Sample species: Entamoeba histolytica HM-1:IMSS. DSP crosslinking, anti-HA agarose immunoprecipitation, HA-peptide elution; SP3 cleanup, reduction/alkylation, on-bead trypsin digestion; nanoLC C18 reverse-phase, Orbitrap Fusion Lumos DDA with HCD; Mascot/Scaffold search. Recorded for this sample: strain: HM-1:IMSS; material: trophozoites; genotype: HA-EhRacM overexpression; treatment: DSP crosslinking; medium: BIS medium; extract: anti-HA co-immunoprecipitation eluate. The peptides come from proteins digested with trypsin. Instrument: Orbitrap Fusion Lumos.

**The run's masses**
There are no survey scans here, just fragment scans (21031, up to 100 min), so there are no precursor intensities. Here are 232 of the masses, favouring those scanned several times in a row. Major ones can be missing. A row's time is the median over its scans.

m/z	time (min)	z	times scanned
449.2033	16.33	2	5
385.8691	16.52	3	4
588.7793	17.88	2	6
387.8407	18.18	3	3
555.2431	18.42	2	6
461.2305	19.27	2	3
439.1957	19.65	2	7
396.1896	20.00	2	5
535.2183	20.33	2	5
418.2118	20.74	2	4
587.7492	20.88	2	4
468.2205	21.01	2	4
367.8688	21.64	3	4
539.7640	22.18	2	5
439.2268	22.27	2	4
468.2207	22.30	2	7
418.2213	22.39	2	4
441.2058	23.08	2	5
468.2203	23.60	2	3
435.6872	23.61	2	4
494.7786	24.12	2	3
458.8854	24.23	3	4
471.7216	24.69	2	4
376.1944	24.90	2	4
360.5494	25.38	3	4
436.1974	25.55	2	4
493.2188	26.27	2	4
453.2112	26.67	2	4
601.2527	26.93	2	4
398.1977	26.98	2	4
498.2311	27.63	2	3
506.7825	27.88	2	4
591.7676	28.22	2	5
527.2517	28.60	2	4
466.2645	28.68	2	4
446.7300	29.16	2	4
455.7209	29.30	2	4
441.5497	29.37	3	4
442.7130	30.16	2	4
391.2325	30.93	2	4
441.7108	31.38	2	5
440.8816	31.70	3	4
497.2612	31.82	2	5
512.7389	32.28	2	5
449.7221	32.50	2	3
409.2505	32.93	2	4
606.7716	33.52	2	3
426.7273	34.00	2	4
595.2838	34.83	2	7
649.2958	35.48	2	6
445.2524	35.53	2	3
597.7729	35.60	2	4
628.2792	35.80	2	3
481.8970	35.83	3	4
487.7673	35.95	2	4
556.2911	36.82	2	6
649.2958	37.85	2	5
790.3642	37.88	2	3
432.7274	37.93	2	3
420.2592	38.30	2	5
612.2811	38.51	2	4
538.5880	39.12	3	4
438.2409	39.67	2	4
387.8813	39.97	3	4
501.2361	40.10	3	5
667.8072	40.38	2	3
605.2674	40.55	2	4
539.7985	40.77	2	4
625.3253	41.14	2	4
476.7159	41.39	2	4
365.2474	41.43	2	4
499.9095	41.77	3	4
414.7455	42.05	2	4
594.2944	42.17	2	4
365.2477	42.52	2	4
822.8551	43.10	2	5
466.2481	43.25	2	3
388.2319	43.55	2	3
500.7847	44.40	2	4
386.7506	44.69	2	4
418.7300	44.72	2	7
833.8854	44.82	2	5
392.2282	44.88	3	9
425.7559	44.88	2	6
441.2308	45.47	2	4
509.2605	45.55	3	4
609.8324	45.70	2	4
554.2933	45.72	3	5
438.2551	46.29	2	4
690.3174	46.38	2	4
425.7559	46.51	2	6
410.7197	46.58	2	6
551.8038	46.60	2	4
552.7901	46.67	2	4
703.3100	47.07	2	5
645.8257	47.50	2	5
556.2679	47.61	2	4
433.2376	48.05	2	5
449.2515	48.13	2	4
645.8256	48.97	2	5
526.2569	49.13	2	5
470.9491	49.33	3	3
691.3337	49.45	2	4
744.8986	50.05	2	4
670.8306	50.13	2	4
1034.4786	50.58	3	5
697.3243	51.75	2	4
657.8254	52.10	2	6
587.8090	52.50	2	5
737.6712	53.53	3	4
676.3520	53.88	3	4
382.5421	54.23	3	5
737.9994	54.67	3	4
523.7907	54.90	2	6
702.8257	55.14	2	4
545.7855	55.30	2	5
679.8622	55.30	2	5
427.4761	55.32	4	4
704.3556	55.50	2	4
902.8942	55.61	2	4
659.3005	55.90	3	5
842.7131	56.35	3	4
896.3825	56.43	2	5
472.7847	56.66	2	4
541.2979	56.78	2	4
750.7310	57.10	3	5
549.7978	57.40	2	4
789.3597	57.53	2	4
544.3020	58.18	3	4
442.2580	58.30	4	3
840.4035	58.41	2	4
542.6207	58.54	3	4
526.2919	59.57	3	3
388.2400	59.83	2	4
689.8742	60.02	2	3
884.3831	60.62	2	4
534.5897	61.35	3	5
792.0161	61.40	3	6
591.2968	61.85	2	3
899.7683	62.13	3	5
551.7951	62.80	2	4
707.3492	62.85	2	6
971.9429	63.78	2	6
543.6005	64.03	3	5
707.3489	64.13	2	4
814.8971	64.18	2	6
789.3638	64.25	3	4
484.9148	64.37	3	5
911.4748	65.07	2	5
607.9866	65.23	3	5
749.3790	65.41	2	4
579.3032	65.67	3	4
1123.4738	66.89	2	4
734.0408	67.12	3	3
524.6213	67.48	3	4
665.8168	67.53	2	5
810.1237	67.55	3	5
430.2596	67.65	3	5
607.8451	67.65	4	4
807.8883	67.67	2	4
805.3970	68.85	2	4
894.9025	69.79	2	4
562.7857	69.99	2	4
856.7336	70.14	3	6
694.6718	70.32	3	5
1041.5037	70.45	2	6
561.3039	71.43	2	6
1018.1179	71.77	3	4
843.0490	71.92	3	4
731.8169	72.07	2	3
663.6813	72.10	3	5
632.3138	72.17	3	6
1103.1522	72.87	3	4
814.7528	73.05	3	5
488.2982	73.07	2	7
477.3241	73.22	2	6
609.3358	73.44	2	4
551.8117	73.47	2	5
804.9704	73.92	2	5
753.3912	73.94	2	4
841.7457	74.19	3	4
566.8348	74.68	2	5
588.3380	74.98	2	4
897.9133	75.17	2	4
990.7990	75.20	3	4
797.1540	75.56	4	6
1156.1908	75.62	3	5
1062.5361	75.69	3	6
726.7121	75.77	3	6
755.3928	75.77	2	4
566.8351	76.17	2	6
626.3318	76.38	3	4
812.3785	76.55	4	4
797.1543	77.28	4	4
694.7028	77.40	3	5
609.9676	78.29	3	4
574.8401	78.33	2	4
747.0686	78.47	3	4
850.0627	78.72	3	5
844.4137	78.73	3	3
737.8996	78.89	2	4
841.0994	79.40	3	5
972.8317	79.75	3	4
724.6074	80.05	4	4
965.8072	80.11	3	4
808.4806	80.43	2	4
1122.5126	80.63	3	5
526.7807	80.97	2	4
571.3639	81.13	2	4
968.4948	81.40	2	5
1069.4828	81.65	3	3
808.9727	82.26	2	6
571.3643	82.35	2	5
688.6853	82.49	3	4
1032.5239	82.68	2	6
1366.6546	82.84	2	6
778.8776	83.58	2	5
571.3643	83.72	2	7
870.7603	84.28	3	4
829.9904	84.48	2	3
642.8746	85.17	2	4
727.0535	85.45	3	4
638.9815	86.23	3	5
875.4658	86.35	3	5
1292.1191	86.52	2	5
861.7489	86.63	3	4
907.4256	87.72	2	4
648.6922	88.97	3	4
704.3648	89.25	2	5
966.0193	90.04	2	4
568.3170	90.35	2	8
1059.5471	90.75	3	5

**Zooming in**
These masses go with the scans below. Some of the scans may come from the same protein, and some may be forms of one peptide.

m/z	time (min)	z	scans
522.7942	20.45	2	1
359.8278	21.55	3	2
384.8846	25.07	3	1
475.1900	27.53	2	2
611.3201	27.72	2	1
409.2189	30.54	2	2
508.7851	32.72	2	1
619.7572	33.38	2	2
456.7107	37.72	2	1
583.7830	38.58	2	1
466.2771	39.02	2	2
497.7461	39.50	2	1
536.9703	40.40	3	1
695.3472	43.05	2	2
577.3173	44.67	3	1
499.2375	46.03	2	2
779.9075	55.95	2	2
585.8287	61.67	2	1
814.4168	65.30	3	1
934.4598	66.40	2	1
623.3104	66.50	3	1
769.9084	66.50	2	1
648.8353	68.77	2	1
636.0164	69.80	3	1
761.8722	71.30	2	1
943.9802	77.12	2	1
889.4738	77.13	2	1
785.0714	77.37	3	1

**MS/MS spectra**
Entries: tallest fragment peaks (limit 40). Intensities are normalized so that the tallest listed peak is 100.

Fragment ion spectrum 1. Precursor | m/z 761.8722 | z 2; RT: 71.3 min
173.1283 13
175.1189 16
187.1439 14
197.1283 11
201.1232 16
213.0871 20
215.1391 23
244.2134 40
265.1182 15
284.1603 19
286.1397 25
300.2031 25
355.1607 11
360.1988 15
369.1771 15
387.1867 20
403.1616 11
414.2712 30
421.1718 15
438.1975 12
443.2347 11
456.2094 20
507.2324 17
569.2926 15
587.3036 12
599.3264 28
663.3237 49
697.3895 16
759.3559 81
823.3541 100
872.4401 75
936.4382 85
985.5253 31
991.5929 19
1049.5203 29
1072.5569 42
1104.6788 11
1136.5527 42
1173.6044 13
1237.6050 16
Best candidate: GDLTSLLC[+57.0215]GVM[+15.9949]ANR
Estimated probability: 99%
Annotation: y1 at 175.1189; y3 at 360.1988; y4 at 507.2324; y6 at 663.3237; y7 at 823.3541; y8 at 936.4382; y9 at 1049.5203; y10 at 1136.5527; y11 at 1237.6050; b3 at 286.1397; b4 at 387.1867; b6 at 587.3036; y4-CH4SO at 443.2347; y6-CH4SO at 599.3264; y7-CH4SO at 759.3559; y8-CH4SO at 872.4401; y9-CH4SO at 985.5253; y10-CH4SO at 1072.5569; y11-CH4SO at 1173.6044; b4-H2O at 369.1771; b5-H2O at 456.2094; b6-H2O at 569.2926; int(SL-CO) at 173.1283; int(LT-CO) at 187.1439; int(LT-H2O) at 197.1283; int(SL) at 201.1232; int(LT) at 215.1391

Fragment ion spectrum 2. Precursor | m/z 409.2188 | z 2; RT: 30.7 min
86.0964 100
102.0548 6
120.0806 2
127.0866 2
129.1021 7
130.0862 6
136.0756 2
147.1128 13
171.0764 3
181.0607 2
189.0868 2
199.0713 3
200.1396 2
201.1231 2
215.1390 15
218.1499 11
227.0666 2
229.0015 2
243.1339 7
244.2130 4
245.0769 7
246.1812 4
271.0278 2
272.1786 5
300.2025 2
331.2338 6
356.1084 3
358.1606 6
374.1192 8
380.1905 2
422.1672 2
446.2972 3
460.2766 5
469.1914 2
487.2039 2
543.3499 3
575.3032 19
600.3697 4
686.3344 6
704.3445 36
Best candidate: IEDELAK
Estimated probability: 99%
Annotation: y1 at 147.1128; y2 at 218.1499; y3 at 331.2338; y4 at 460.2766; y5 at 575.3032; y6 at 704.3445; b2 at 243.1339; b3 at 358.1606; b4 at 487.2039; y1-H2O at 129.1021; y1-NH3 at 130.0862; y2-H2O at 200.1396; y2-NH3 at 201.1231; y6-H2O at 686.3344; b4-H2O at 469.1914; a2 at 215.1390; int(ED-H2O) at 227.0666; int(ED) at 245.0769; int(EDE-H2O) at 356.1084; int(EDE) at 374.1192; imm L/I at 86.0964; imm E at 102.0548

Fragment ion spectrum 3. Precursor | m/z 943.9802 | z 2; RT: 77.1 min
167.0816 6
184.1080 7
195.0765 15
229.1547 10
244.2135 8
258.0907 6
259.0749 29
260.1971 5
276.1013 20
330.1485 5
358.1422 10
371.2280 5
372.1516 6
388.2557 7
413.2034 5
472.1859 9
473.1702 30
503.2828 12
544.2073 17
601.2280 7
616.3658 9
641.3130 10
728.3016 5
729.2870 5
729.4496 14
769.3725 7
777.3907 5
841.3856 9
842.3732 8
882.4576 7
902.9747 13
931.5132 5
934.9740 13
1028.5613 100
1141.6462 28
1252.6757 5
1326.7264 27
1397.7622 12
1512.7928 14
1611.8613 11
Best candidate: QM[+15.9949]VDAGQLPSDLLDQLK
Estimated probability: 99%
Annotation: y2 at 260.1971; y3 at 388.2557; y4 at 503.2828; y5 at 616.3658; y6 at 729.4496; y8 at 931.5132; y9 at 1028.5613; y10 at 1141.6462; y12 at 1326.7264; y13 at 1397.7622; y14 at 1512.7928; y15 at 1611.8613; b2 at 276.1013; y3-NH3 at 371.2280; y11-NH3 at 1252.6757; b2-H2O at 258.0907; b2-NH3 at 259.0749; b3-NH3 at 358.1422; b4-H2O at 472.1859; b4-NH3 at 473.1702; b5-NH3 at 544.2073; b6-NH3 at 601.2280; b7-H2O at 728.3016; b7-NH3 at 729.2870; b8-H2O at 841.3856; b8-NH3 at 842.3732; precursor-H2O 2+ at 934.9740; int(DAGQ) at 372.1516; int(LPSD) at 413.2034; int(PSDLLD) at 641.3130

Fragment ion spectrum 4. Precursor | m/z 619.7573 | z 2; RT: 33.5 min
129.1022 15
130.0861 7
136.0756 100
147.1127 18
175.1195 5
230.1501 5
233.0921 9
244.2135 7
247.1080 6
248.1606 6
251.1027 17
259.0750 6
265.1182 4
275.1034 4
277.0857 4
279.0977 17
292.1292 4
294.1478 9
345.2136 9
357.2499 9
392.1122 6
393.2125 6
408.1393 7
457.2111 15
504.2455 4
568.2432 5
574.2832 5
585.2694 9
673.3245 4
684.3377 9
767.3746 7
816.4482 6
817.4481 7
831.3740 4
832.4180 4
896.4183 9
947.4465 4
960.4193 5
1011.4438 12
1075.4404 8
Best candidate: YDEM[+15.9949]VQYM[+15.9949]K
Estimated probability: 99%
Annotation: y1 at 147.1127; y2 at 294.1478; y3 at 457.2111; y4 at 585.2694; y5 at 684.3377; y6 at 831.3740; y7 at 960.4193; y8 at 1075.4404; b2 at 279.0977; b3 at 408.1393; y1-H2O at 129.1022; y1-NH3 at 130.0861; y2-CH4SO at 230.1501; y3-CH4SO at 393.2125; y4-NH3 at 568.2432; y6-CH4SO at 767.3746; y7-CH4SO at 896.4183; y8-CH4SO at 1011.4438; a2 at 251.1027; int(EM[+15.9949]-H2O) at 259.0750; int(EM[+15.9949]) at 277.0857; int(QY) at 292.1292; int(DEM[+15.9949]) at 392.1122; imm Y at 136.0756

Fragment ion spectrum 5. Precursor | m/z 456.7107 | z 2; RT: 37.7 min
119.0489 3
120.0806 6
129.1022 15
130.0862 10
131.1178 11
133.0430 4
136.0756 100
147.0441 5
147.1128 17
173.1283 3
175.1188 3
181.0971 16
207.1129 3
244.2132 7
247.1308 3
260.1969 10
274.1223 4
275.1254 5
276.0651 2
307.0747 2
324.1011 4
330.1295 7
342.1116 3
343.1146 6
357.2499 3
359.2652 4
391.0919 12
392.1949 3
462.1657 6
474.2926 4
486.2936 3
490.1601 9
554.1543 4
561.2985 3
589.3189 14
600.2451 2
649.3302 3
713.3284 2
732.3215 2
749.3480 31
Best candidate: YC[+57.0215]DDVLK
Estimated probability: 99%
Annotation: y1 at 147.1128; y2 at 260.1969; y3 at 359.2652; y4 at 474.2926; y5 at 589.3189; y6 at 749.3480; b2 at 324.1011; b4 at 554.1543; y1-H2O at 129.1022; y1-NH3 at 130.0862; y6-NH3 at 732.3215; int(C[+57.0215]D) at 276.0651; int(DDV) at 330.1295; int(C[+57.0215]DD) at 391.0919; int(C[+57.0215]DDV) at 490.1601; imm C(cam) at 133.0430; imm Y at 136.0756

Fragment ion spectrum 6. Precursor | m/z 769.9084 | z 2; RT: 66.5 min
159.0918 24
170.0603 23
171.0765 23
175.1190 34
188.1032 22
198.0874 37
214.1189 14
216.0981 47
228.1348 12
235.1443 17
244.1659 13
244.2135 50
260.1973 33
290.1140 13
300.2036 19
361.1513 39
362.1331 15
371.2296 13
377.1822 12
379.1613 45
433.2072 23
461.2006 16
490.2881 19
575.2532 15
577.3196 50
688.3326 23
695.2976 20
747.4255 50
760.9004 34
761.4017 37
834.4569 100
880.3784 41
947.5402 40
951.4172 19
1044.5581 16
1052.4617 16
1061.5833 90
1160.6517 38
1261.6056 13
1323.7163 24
Best candidate: QSYVNLSGISTELK
Estimated probability: 99%
Annotation: y2 at 260.1973; y4 at 490.2881; y5 at 577.3196; y7 at 747.4255; y8 at 834.4569; y9 at 947.5402; y10 at 1061.5833; y11 at 1160.6517; y12 at 1323.7163; b2 at 216.0981; b3 at 379.1613; y3-H2O at 371.2296; y10-NH3 at 1044.5581; b2-H2O at 198.0874; b3-H2O at 361.1513; b3-NH3 at 362.1331; b4-NH3 at 461.2006; b6-NH3 at 688.3326; b12-H2O at 1261.6056; a2 at 188.1032; precursor-H2O 2+ at 760.9004; int(VN) at 214.1189; int(NL) at 228.1348; int(YVN) at 377.1822; precursor-H2O 2+ M+1 at 761.4017

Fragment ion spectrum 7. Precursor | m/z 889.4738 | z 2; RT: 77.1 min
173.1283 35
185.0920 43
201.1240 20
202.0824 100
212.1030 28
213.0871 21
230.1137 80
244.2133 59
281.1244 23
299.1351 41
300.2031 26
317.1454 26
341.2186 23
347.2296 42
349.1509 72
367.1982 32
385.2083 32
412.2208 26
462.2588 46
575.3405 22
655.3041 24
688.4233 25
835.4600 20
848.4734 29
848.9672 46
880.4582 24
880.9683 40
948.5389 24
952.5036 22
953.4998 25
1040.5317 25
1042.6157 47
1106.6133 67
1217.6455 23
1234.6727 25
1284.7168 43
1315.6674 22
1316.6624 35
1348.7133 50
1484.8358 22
Best candidate: QTSINQGTLM[+15.9949]LLDSLK
Estimated probability: 99%
Annotation: y3 at 347.2296; y4 at 462.2588; y5 at 575.3405; y6 at 688.4233; y7 at 835.4600; y8 at 948.5389; y10 at 1106.6133; y11 at 1234.6727; y12 at 1348.7133; b2 at 230.1137; b3 at 317.1454; y10-CH4SO at 1042.6157; y11-NH3 at 1217.6455; y12-CH4SO at 1284.7168; y14-CH4SO at 1484.8358; b2-H2O at 212.1030; b2-NH3 at 213.0871; b3-H2O at 299.1351; b4-H2O at 412.2208; b6-NH3 at 655.3041; int(SI-CO) at 173.1283; int(SI) at 201.1240

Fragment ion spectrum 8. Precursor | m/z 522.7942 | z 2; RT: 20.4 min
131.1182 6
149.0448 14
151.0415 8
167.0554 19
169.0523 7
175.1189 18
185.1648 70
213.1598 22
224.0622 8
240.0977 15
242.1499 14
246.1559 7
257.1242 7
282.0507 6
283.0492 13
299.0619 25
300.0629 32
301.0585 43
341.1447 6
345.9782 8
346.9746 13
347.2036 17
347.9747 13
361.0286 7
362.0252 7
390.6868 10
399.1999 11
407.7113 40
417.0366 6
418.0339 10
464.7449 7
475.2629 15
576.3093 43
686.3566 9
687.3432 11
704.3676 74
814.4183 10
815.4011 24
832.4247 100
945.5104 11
Best candidate: VLQQTQTAR
Estimated probability: 99%
Annotation: y1 at 175.1189; y2 at 246.1559; y3 at 347.2036; y4 at 475.2629; y5 at 576.3093; y6 at 704.3676; y7 at 832.4247; y8 at 945.5104; b2 at 213.1598; y6-H2O at 686.3566; y6-NH3 at 687.3432; y7-H2O at 814.4183; y7-NH3 at 815.4011; y7-H2O 2+ at 407.7113; y8-NH3 2+ at 464.7449; a2 at 185.1648; int(LQ) at 242.1499; int(QQ) at 257.1242

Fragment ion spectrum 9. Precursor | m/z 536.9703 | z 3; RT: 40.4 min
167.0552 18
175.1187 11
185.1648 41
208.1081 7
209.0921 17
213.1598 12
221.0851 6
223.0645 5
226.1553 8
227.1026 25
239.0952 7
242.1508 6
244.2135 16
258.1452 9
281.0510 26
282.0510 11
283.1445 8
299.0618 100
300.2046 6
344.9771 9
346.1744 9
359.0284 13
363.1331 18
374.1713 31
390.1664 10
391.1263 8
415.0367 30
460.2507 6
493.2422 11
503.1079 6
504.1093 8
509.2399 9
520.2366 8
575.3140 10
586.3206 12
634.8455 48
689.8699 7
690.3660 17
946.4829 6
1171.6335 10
Best candidate: VLQPPKEELTAQQK
Estimated probability: 90%
Annotation: y5 at 575.3140; y8 at 946.4829; y10 at 1171.6335; y10 2+ at 586.3206; y11 2+ at 634.8455; b2 at 213.1598; y2-NH3 at 258.1452; y12-H2O 2+ at 689.8699; y12-NH3 2+ at 690.3660; a2 at 185.1648

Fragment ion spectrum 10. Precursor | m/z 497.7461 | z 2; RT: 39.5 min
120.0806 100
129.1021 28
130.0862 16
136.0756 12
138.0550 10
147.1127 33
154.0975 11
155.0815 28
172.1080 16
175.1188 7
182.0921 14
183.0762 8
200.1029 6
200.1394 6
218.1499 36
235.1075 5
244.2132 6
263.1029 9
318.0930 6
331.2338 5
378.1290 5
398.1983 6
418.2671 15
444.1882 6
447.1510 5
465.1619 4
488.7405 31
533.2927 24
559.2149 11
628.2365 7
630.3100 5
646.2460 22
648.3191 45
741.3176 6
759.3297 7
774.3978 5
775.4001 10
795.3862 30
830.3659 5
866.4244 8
Best candidate: QAFDDSIAK
Estimated probability: 99%
Annotation: y1 at 147.1127; y2 at 218.1499; y3 at 331.2338; y4 at 418.2671; y5 at 533.2927; y6 at 648.3191; y7 at 795.3862; y7 2+ at 398.1983; y8 at 866.4244; b2 at 200.1029; y1-H2O at 129.1021; y1-NH3 at 130.0862; y2-H2O at 200.1394; y6-H2O at 630.3100; b2-H2O at 182.0921; b2-NH3 at 183.0762; b4-H2O at 444.1882; b5-H2O at 559.2149; b6-H2O at 646.2460; b7-H2O at 759.3297; b8-H2O at 830.3659; a2 at 172.1080; precursor-H2O 2+ at 488.7405; int(FD-CO) at 235.1075; int(FD) at 263.1029; int(DDS) at 318.0930; int(FDD) at 378.1290; int(FDDS) at 465.1619; imm F at 120.0806

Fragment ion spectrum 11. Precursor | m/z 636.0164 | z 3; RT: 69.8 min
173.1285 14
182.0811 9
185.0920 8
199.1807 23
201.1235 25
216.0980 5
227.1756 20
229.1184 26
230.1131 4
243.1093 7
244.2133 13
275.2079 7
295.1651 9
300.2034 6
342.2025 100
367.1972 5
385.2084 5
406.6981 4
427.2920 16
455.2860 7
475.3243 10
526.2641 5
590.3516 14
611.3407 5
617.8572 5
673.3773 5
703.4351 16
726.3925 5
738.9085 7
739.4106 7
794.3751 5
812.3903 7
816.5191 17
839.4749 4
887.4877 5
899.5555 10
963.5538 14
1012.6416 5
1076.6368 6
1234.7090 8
Against scan 7, this peptide measures about 128.09 Da heavier. The peaks in common include scan 7's b2. Shifted by that mass: that scan's y3 to 475.3243 (y4 here), y4 to 590.3516 (y5 here), y5 to 703.4351 (y6 here), y6 to 816.5191 (y7 here), y7 to 963.5538 (y8 here).
Best candidate: QTSINQGTLM[+15.9949]LLDSLKK
Estimated probability: 99%
Annotation: y2 at 275.2079; y4 at 475.3243; y5 at 590.3516; y6 at 703.4351; y7 at 816.5191; y8 at 963.5538; y9 at 1076.6368; y11 at 1234.7090; y11 2+ at 617.8572; y13 2+ at 738.9085; b2 at 230.1131; y8-CH4SO at 899.5555; y9-CH4SO at 1012.6416; y12-NH3 2+ at 673.3773; b5-H2O at 526.2641; b8-H2O at 812.3903; int(LLD) at 342.2025; y13 2+ M+1 at 739.4106

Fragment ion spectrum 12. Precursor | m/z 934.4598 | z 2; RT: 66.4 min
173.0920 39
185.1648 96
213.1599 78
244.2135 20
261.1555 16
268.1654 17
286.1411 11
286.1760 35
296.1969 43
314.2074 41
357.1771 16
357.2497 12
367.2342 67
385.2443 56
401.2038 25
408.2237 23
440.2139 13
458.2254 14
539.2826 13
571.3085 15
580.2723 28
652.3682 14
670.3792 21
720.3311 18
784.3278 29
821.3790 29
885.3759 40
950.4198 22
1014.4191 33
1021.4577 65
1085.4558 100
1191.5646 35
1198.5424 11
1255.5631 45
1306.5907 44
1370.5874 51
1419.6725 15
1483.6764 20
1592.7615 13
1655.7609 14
Best candidate: VITALDGIAETGM[+15.9949]GDFNK
Estimated probability: 99%
Annotation: y2 at 261.1555; y3 at 408.2237; y5 at 580.2723; y7 at 784.3278; y8 at 885.3759; y9 at 1014.4191; y10 at 1085.4558; y11 at 1198.5424; y12 at 1255.5631; y13 at 1370.5874; y14 at 1483.6764; y16 at 1655.7609; b2 at 213.1599; b3 at 314.2074; b4 at 385.2443; b7 at 670.3792; y7-CH4SO at 720.3311; y8-CH4SO at 821.3790; y9-CH4SO at 950.4198; y10-CH4SO at 1021.4577; y12-CH4SO at 1191.5646; y13-CH4SO at 1306.5907; y14-CH4SO at 1419.6725; b3-H2O at 296.1969; b4-H2O at 367.2342; b7-H2O at 652.3682; a2 at 185.1648; a4 at 357.2497; int(TA) at 173.0920; int(ITA-H2O) at 268.1654; int(LDG) at 286.1411; int(ITA) at 286.1760; int(ALDG) at 357.1771; int(TALD) at 401.2038

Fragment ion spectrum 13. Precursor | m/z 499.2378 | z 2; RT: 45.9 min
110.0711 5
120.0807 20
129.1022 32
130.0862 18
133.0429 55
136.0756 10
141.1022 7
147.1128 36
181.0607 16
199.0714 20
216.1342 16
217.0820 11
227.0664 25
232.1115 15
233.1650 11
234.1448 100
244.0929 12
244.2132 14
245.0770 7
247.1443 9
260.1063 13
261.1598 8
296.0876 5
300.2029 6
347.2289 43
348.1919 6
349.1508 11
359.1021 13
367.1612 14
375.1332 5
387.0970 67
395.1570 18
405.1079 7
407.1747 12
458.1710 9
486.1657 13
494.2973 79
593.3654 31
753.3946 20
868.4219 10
Best candidate: EDC[+57.0215]VFLSK
Estimated probability: 99%
Annotation: y1 at 147.1128; y2 at 234.1448; y3 at 347.2289; y4 at 494.2973; y5 at 593.3654; y6 at 753.3946; y7 at 868.4219; b2 at 245.0770; b3 at 405.1079; y1-H2O at 129.1022; y1-NH3 at 130.0862; y2-H2O at 216.1342; b2-H2O at 227.0664; b3-H2O at 387.0970; b4-H2O at 486.1657; a2 at 217.0820; int(C[+57.0215]V-CO) at 232.1115; int(FL-CO) at 233.1650; int(VF) at 247.1443; int(C[+57.0215]V) at 260.1063; int(FL) at 261.1598; int(FLS) at 348.1919; int(DC[+57.0215]V) at 375.1332; int(C[+57.0215]VF) at 407.1747; imm F at 120.0807; imm C(cam) at 133.0429

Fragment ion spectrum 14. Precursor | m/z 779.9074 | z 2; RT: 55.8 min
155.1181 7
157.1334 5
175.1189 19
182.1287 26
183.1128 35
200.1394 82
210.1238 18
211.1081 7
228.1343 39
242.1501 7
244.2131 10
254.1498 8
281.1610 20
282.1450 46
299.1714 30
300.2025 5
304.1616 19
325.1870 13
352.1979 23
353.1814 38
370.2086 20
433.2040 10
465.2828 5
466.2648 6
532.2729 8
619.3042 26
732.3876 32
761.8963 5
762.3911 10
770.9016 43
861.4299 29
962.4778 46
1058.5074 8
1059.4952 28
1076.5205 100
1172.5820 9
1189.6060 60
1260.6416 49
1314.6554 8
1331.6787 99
Best candidate: QVAALNTELSVEER
Estimated probability: 99%
Annotation: y1 at 175.1189; y2 at 304.1616; y3 at 433.2040; y4 at 532.2729; y5 at 619.3042; y6 at 732.3876; y7 at 861.4299; y8 at 962.4778; y9 at 1076.5205; y10 at 1189.6060; y11 at 1260.6416; y12 at 1331.6787; b2 at 228.1343; b3 at 299.1714; b4 at 370.2086; y9-H2O at 1058.5074; y9-NH3 at 1059.4952; y10-NH3 at 1172.5820; y12-NH3 at 1314.6554; b2-H2O at 210.1238; b2-NH3 at 211.1081; b3-H2O at 281.1610; b3-NH3 at 282.1450; b4-H2O at 352.1979; b4-NH3 at 353.1814; b5-H2O at 465.2828; b5-NH3 at 466.2648; a2 at 200.1394; precursor-H2O 2+ at 770.9016; int(VAA) at 242.1501

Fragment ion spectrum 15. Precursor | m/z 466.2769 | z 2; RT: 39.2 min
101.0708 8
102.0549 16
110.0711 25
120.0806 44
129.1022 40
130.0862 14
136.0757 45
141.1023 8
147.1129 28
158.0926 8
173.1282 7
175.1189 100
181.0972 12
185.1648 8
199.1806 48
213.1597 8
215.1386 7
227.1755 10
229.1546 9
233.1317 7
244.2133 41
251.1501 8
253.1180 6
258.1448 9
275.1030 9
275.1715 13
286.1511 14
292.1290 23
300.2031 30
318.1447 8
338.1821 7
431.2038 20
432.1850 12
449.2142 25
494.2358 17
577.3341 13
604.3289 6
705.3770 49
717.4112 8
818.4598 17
Best candidate: IITSLEQK
Estimated probability: 99%
Annotation: y1 at 147.1129; y2 at 275.1715; y5 at 604.3289; y6 at 705.3770; y7 at 818.4598; b2 at 227.1755; y1-H2O at 129.1022; y1-NH3 at 130.0862; y2-NH3 at 258.1448; a2 at 199.1806; imm Q at 101.0708; imm E at 102.0549

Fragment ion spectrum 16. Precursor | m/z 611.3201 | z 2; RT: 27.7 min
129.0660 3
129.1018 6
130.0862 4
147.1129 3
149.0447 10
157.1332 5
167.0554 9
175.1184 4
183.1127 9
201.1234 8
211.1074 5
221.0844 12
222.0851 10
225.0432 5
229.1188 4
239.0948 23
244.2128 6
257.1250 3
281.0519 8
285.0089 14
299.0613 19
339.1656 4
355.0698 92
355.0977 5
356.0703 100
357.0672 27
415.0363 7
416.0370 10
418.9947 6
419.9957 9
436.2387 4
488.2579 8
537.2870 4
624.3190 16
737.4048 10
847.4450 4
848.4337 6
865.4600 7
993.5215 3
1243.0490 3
Best candidate: EVQQLSTSTTK
Estimated probability: 99%
Annotation: y1 at 147.1129; y4 at 436.2387; y5 at 537.2870; y6 at 624.3190; y7 at 737.4048; y8 at 865.4600; y9 at 993.5215; b2 at 229.1188; y1-H2O at 129.1018; y1-NH3 at 130.0862; y8-H2O at 847.4450; y8-NH3 at 848.4337; y9-H2O 2+ at 488.2579; b2-H2O at 211.1074; b3-H2O at 339.1656; a2 at 201.1234

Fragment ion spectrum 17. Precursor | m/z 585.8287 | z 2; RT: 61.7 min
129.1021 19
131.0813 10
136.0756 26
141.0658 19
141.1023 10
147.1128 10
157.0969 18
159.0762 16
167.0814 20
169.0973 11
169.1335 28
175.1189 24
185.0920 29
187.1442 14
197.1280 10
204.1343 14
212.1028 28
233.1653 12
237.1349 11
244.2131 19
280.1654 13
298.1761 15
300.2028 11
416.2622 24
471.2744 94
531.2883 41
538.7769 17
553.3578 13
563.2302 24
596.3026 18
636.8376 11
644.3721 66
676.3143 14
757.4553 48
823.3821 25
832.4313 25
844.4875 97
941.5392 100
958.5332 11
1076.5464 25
Best candidate: ASAPSLLDQIR
Estimated probability: 99%
Annotation: y1 at 175.1189; y3 at 416.2622; y4 at 531.2883; y5 at 644.3721; y6 at 757.4553; y7 at 844.4875; y8 at 941.5392; y8 2+ at 471.2744; b2 at 159.0762; b2-H2O at 141.0658; b3-H2O at 212.1028; a2 at 131.0813; int(AP-CO) at 141.1023; int(PS-CO) at 157.0969; int(PS-H2O) at 167.0814; int(AP) at 169.0973; int(PS) at 185.0920; int(PSL-H2O) at 280.1654; int(PSL) at 298.1761
Likely interfering peptide: VHPLGVNDVFIDEDGK/3 at m/z 585.30, with y1 at 147.1128; y2 at 204.1343; b2 at 237.1349; y5 at 563.2302; y6 at 676.3143; y7 at 823.3821; b8 at 832.4313

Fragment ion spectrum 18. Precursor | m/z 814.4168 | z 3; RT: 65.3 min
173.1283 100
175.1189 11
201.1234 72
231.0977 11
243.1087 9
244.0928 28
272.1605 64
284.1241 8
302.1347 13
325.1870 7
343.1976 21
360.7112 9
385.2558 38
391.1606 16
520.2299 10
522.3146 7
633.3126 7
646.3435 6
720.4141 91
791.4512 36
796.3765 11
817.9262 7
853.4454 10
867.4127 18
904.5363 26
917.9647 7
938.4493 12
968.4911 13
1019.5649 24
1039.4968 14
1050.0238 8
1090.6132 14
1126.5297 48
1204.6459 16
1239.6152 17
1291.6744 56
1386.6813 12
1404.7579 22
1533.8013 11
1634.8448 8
Best candidate: SLAAYTEATEISNADLAPTHPIR
Estimated probability: 99%
Annotation: y1 at 175.1189; y3 at 385.2558; y4 at 522.3146; y6 at 720.4141; y6 2+ at 360.7112; y7 at 791.4512; y8 at 904.5363; y9 at 1019.5649; y11 at 1204.6459; y12 at 1291.6744; y12 2+ at 646.3435; y13 at 1404.7579; y14 at 1533.8013; y15 at 1634.8448; y15 2+ at 817.9262; y16 2+ at 853.4454; y17 2+ at 917.9647; y18 2+ at 968.4911; y19 2+ at 1050.0238; b2 at 201.1234; b3 at 272.1605; b4 at 343.1976; b4-H2O at 325.1870; a2 at 173.1283; int(TE) at 231.0977; int(TEA-H2O) at 284.1241; int(TEA) at 302.1347
Likely interfering peptide: NQFISTAAYLGQC[+57.0215]R/2 at m/z 814.90, with b2 at 243.1087; y4 at 520.2299; y5 at 633.3126; y6 at 796.3765; y7 at 867.4127; y8 at 938.4493; y9 at 1039.4968; y10 at 1126.5297; y11 at 1239.6152; y12 at 1386.6813

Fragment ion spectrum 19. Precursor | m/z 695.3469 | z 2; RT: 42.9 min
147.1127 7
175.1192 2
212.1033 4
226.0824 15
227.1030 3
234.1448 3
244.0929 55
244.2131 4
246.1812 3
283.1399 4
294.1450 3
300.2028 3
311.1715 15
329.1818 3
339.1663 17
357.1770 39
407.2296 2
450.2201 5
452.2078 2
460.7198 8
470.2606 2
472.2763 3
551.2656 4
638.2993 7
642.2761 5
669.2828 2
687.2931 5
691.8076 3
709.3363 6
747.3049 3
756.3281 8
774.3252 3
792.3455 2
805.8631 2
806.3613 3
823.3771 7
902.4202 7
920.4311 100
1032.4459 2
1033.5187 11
Best candidate: ENLLPNASTSESK
Estimated probability: 99%
Annotation: y1 at 147.1127; y2 at 234.1448; y4 at 450.2201; y5 at 551.2656; y6 at 638.2993; y7 at 709.3363; y8 at 823.3771; y9 at 920.4311; y9 2+ at 460.7198; y10 at 1033.5187; b2 at 244.0929; b3 at 357.1770; b4 at 470.2606; y9-H2O at 902.4202; y9-NH3 2+ at 452.2078; b2-H2O at 226.0824; b3-H2O at 339.1663; a3 at 329.1818; int(PN) at 212.1033; int(PNA) at 283.1399

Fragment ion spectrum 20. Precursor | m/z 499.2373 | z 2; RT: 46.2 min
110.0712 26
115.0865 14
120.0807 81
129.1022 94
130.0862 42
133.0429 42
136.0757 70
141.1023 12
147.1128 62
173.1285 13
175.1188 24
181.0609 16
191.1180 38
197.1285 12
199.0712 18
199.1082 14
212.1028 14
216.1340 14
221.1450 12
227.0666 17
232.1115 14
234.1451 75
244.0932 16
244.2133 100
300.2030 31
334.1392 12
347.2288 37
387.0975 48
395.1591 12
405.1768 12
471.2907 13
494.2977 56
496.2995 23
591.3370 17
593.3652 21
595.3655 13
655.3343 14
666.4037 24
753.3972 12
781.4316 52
Same precursor as scan 13 and at about the same time. Shared peaks include that scan's y1, y2, y3, y4, y5 and y6.
Best candidate: EDC[+57.0215]VFLSK
Estimated probability: 99%
Annotation: y1 at 147.1128; y2 at 234.1451; y3 at 347.2288; y4 at 494.2977; y5 at 593.3652; y6 at 753.3972; y1-H2O at 129.1022; y1-NH3 at 130.0862; y2-H2O at 216.1340; b2-H2O at 227.0666; b3-H2O at 387.0975; imm F at 120.0807; imm C(cam) at 133.0429

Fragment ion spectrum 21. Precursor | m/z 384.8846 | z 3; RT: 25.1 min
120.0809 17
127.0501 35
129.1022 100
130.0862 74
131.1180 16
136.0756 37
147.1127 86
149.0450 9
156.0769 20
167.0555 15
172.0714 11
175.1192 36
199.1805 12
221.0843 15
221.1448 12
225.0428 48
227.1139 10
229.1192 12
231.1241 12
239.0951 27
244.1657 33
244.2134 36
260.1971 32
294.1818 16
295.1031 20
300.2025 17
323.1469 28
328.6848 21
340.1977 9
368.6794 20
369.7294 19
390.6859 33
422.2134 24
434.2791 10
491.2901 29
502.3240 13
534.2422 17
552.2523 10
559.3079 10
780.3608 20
Best candidate: GNDKHVEIIK
Estimated probability: 99%
Annotation: y1 at 147.1127; y2 at 260.1971; y4 at 502.3240; y6 2+ at 369.7294; y8 2+ at 491.2901; b2 at 172.0714; b5 at 552.2523; b7 at 780.3608; b7 2+ at 390.6859; y1-H2O at 129.1022; y1-NH3 at 130.0862; b5-H2O at 534.2422

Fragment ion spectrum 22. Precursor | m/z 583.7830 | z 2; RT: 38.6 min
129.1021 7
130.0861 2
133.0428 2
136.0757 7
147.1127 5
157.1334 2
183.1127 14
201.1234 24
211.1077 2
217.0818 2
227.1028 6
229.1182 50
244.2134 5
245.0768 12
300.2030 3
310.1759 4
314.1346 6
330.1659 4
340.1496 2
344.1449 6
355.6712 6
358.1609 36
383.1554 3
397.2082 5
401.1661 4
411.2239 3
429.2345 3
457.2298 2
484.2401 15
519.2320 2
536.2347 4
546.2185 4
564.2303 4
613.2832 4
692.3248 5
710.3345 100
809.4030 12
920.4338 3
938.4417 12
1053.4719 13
Best candidate: LDEVPESSYK
Estimated probability: 99%
Annotation: y1 at 147.1127; y2 at 310.1759; y3 at 397.2082; y4 at 484.2401; y5 at 613.2832; y6 at 710.3345; y6 2+ at 355.6712; y7 at 809.4030; y8 at 938.4417; y9 at 1053.4719; b2 at 229.1182; b3 at 358.1609; b4 at 457.2298; y1-H2O at 129.1021; y1-NH3 at 130.0861; y6-H2O at 692.3248; y8-H2O at 920.4338; b2-H2O at 211.1077; b3-H2O at 340.1496; a2 at 201.1234; a3 at 330.1659; a4 at 429.2345; int(ES) at 217.0818; int(PE) at 227.1028; int(DE) at 245.0768; int(PES) at 314.1346; int(DEV) at 344.1449; int(PESS) at 401.1661; int(PESSY) at 564.2303; imm Y at 136.0757

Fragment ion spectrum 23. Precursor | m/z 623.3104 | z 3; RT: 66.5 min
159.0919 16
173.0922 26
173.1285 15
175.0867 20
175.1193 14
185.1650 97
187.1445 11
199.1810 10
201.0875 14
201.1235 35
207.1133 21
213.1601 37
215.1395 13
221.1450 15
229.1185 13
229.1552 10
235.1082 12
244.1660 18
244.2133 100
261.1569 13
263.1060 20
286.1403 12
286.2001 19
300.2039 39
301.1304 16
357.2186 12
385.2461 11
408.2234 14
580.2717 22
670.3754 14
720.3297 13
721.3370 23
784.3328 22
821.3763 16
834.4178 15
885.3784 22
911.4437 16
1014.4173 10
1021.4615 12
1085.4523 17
The same neutral mass as scan 12, at another charge and at about the same time. Recurring here: that scan's b7, y2, y3, y5, y7, y8, y9 and y10.
Best candidate: VITALDGIAETGM[+15.9949]GDFNK
Estimated probability: 99%
Annotation: y2 at 261.1569; y3 at 408.2234; y5 at 580.2717; y7 at 784.3328; y8 at 885.3784; y9 at 1014.4173; y10 at 1085.4523; b2 at 213.1601; b4 at 385.2461; b7 at 670.3754; y7-CH4SO at 720.3297; y8-CH4SO at 821.3763; y10-CH4SO at 1021.4615; a2 at 185.1650; int(LDG) at 286.1403

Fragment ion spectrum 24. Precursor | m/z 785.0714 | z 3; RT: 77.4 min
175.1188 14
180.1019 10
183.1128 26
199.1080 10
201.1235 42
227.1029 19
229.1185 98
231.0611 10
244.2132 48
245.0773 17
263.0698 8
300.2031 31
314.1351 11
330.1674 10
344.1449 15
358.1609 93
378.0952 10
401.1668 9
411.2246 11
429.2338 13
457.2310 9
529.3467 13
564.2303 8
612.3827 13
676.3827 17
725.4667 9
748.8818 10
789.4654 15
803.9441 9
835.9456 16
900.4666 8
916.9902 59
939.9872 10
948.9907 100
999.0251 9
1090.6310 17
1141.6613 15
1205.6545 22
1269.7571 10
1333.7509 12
Against scan 22, this peptide measures about 1186.64 Da heavier. Shared peaks include that scan's b2, b3 and b4. Moved by the same mass, divided by the ion's charge: that scan's y1 to 1333.7509 (y11 here), y6 2+ to 948.9907 (y16 2+ here).
Best candidate: LDEVPESSYKDSTLIM[+15.9949]QLLR
Estimated probability: 99%
Annotation: y1 at 175.1188; y4 at 529.3467; y5 at 676.3827; y6 at 789.4654; y9 at 1090.6310; y10 at 1205.6545; y11 at 1333.7509; y14 2+ at 835.9456; y15 2+ at 900.4666; y16 2+ at 948.9907; b2 at 229.1185; b3 at 358.1609; b4 at 457.2310; y5-CH4SO at 612.3827; y6-CH4SO at 725.4667; y10-CH4SO at 1141.6613; y11-CH4SO at 1269.7571; y14-CH4SO 2+ at 803.9441; y16-CH4SO 2+ at 916.9902; y16-H2O 2+ at 939.9872; a2 at 201.1235; a3 at 330.1674; a4 at 429.2338; int(PE-CO) at 199.1080; int(PE) at 227.1029; int(DE) at 245.0773; int(PES) at 314.1351; int(DEV) at 344.1449; int(PESS) at 401.1668; int(PESSY) at 564.2303

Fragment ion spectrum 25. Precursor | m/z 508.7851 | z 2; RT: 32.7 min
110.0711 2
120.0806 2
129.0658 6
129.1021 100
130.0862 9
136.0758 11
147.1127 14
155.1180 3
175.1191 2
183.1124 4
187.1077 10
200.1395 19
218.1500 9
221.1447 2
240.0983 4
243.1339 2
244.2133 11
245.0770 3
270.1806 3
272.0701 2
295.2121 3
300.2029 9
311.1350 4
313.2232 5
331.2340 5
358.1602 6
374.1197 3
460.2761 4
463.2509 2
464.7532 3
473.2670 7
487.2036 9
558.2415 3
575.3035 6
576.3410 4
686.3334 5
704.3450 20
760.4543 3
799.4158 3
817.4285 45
Compared with scan 2, this peptide measures about 199.13 Da heavier. Recurring here: scan 2's y1, y2, y3, y4, y5 and y6. Moved by the same mass: that scan's b4 to 686.3334 (b6 here).
Best candidate: AKIEDELAK
Estimated probability: 99%
Annotation: y1 at 147.1127; y2 at 218.1500; y3 at 331.2340; y4 at 460.2761; y5 at 575.3035; y6 at 704.3450; y7 at 817.4285; y8 2+ at 473.2670; b2 at 200.1395; b3 at 313.2232; b6 at 686.3334; b7 at 799.4158; y1-H2O at 129.1021; y1-NH3 at 130.0862; y8-NH3 2+ at 464.7532; b2-NH3 at 183.1124; b3-H2O at 295.2121; int(IE) at 243.1339; int(ED) at 245.0770; int(IED) at 358.1602; int(EDE) at 374.1197; int(IEDE) at 487.2036

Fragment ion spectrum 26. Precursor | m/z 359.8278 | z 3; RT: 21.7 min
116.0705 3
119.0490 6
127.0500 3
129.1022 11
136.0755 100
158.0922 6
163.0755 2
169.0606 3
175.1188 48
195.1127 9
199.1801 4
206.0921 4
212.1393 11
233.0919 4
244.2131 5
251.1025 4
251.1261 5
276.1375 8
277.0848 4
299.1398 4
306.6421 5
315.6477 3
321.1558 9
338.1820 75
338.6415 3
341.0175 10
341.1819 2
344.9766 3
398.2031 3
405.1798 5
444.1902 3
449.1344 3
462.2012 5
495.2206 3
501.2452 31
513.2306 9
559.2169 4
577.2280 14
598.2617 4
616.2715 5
Best candidate: KM[+15.9949]EGDYYR
Estimated probability: 99%
Annotation: y1 at 175.1188; y2 at 338.1820; y3 at 501.2452; y3 2+ at 251.1261; y4 at 616.2715; b2 at 276.1375; b3 at 405.1798; b4 at 462.2012; b5 at 577.2280; y1-NH3 at 158.0922; y2-NH3 at 321.1558; y4-H2O at 598.2617; b2-CH4SO at 212.1393; b3-CH4SO at 341.1819; b4-CH4SO at 398.2031; b4-H2O at 444.1902; b5-CH4SO at 513.2306; b5-H2O at 559.2169; int(M[+15.9949]E) at 277.0848; int(M[+15.9949]EGD) at 449.1344; imm Y at 136.0755

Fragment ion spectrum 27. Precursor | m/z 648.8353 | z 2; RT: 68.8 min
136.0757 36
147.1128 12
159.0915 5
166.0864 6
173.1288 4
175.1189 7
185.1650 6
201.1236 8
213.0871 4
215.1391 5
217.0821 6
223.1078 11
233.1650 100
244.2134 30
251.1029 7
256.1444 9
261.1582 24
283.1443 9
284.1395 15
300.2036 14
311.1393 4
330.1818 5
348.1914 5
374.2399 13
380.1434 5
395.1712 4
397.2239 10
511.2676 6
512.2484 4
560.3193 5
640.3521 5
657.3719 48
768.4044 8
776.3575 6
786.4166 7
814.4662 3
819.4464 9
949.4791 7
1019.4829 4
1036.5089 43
Best candidate: FISYEPWLNK
Estimated probability: 99%
Annotation: y1 at 147.1128; y3 at 374.2399; y4 at 560.3193; y5 at 657.3719; y6 at 786.4166; y7 at 949.4791; b2 at 261.1582; b3 at 348.1914; b8 at 1036.5089; y5-NH3 at 640.3521; y6-H2O at 768.4044; y8-NH3 at 1019.4829; b3-H2O at 330.1818; a2 at 233.1650; int(IS-CO) at 173.1288; int(IS) at 201.1236; int(SY-CO) at 223.1078; int(SY) at 251.1029; int(PW-CO) at 256.1444; int(PW) at 284.1395; int(SYE) at 380.1434; int(PWL) at 397.2239; int(PWLN) at 511.2676; imm Y at 136.0757; imm W at 159.0915

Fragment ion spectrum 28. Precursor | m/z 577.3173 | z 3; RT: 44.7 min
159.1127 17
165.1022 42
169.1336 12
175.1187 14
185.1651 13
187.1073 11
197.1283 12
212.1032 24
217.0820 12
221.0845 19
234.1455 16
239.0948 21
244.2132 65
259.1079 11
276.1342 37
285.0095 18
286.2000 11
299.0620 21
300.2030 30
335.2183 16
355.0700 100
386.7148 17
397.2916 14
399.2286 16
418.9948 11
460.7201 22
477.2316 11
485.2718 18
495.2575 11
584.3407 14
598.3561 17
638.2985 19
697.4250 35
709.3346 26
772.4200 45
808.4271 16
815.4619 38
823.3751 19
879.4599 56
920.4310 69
Relative to scan 19, the neutral mass is about 340.25 Da heavier. Shared peaks include that scan's y2, y6, y7, y8, y9 and y9 2+. Moved by the same mass: scan 19's b2 to 584.3407 (b5 here), b3 to 697.4250 (b6 here).
Best candidate: VIKENLLPNASTSESK
Estimated probability: 99%
Annotation: y2 at 234.1455; y5 2+ at 276.1342; y6 at 638.2985; y7 at 709.3346; y8 at 823.3751; y9 at 920.4310; y9 2+ at 460.7201; b5 at 584.3407; b6 at 697.4250; a2 at 185.1651; int(IKEN) at 485.2718

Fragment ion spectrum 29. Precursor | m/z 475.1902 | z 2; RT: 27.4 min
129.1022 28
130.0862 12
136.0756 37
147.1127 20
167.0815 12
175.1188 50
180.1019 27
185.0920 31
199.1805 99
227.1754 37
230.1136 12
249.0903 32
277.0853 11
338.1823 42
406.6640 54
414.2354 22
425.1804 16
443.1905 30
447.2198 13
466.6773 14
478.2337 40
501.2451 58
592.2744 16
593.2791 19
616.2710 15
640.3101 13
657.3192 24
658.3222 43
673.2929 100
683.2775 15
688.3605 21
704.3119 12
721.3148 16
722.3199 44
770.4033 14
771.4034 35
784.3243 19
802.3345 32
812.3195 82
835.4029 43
Relative to scan 26, this peptide measures about 128.10 Da lighter. Shared peaks include scan 26's y1, y2, y3 and y4. Shifted by that mass: that scan's b3 to 277.0853 (b2 here).
Best candidate: M[+15.9949]EGDYYR
Estimated probability: 99%
Annotation: y1 at 175.1188; y2 at 338.1823; y3 at 501.2451; y4 at 616.2710; y5 at 673.2929; y6 at 802.3345; b2 at 277.0853; y6-H2O at 784.3243; a2 at 249.0903; precursor-CH4SO 2+ at 443.1905; precursor-NH3 2+ at 466.6773; imm Y at 136.0756

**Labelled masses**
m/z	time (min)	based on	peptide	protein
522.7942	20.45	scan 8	VLQQTQTAR	Uncharacterized protein (C4M2U9)
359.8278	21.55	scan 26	KM[+15.9949]EGDYYR	EHI_006810 (or a close relative)
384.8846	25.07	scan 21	GNDKHVEIIK	EHI_006810 (or a close relative)
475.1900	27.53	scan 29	M[+15.9949]EGDYYR	EHI_006810 (or a close relative)
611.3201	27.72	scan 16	EVQQLSTSTTK	Uncharacterized protein (C4M2U9)
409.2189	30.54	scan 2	IEDELAK	EHI_006810
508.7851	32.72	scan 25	AKIEDELAK	EHI_006810
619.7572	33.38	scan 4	YDEM[+15.9949]VQYM[+15.9949]K	EHI_006810
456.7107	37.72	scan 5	YC[+57.0215]DDVLK	EHI_006810
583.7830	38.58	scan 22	LDEVPESSYK	EHI_006810
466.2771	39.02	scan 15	IITSLEQK	EHI_006810
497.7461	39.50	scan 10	QAFDDSIAK	EHI_006810
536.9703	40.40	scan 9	VLQPPKEELTAQQK	Uncharacterized protein (C4M2U9)
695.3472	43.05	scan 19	ENLLPNASTSESK	EHI_006810
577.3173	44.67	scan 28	VIKENLLPNASTSESK	EHI_006810
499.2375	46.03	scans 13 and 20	EDC[+57.0215]VFLSK	EHI_006810
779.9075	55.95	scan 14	QVAALNTELSVEER	EHI_006810
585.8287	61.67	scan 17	ASAPSLLDQIR	Uncharacterized protein (C4M2U9)
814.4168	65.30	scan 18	SLAAYTEATEISNADLAPTHPIR	EHI_006810
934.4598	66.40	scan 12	VITALDGIAETGM[+15.9949]GDFNK	Uncharacterized protein (C4M2U9)
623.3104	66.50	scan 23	VITALDGIAETGM[+15.9949]GDFNK	Uncharacterized protein (C4M2U9)
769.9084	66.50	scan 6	QSYVNLSGISTELK	Uncharacterized protein (C4M2U9)
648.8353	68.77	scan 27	FISYEPWLNK	Uncharacterized protein (C4M2U9)
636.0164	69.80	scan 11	QTSINQGTLM[+15.9949]LLDSLKK	Uncharacterized protein (C4M2U9)
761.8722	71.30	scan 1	GDLTSLLC[+57.0215]GVM[+15.9949]ANR	Uncharacterized protein (C4M2U9)
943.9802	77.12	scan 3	QM[+15.9949]VDAGQLPSDLLDQLK	Uncharacterized protein (C4M2U9)
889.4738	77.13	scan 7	QTSINQGTLM[+15.9949]LLDSLK	Uncharacterized protein (C4M2U9)
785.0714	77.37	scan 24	LDEVPESSYKDSTLIM[+15.9949]QLLR	EHI_006810

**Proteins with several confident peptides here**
- Scans 1, 3, 6, 7, 8, 9, 11, 12, 16, 17, 23 and 27: 11 peptides of Uncharacterized protein (EHI_188820, C4M2U9). These scans cover residues 61-78, 95-111, 119-129, 209-218, 239-252, 280-296, 305-313, 470-480 and 492-519 of its 540 residues.
- Scans 2, 4, 5, 10, 13, 14, 15, 18, 19, 20, 21, 22, 24, 25, 26, 28 and 29: 16 peptides of 14-3-3 protein 3 (EHI_006810, P42650). These scans cover residues 6-13, 21-43, 63-70, 75-84, 88-119, 124-131, 149-171 and 198-226 of its 240 residues. 3 of the peptides could also come from a close relative.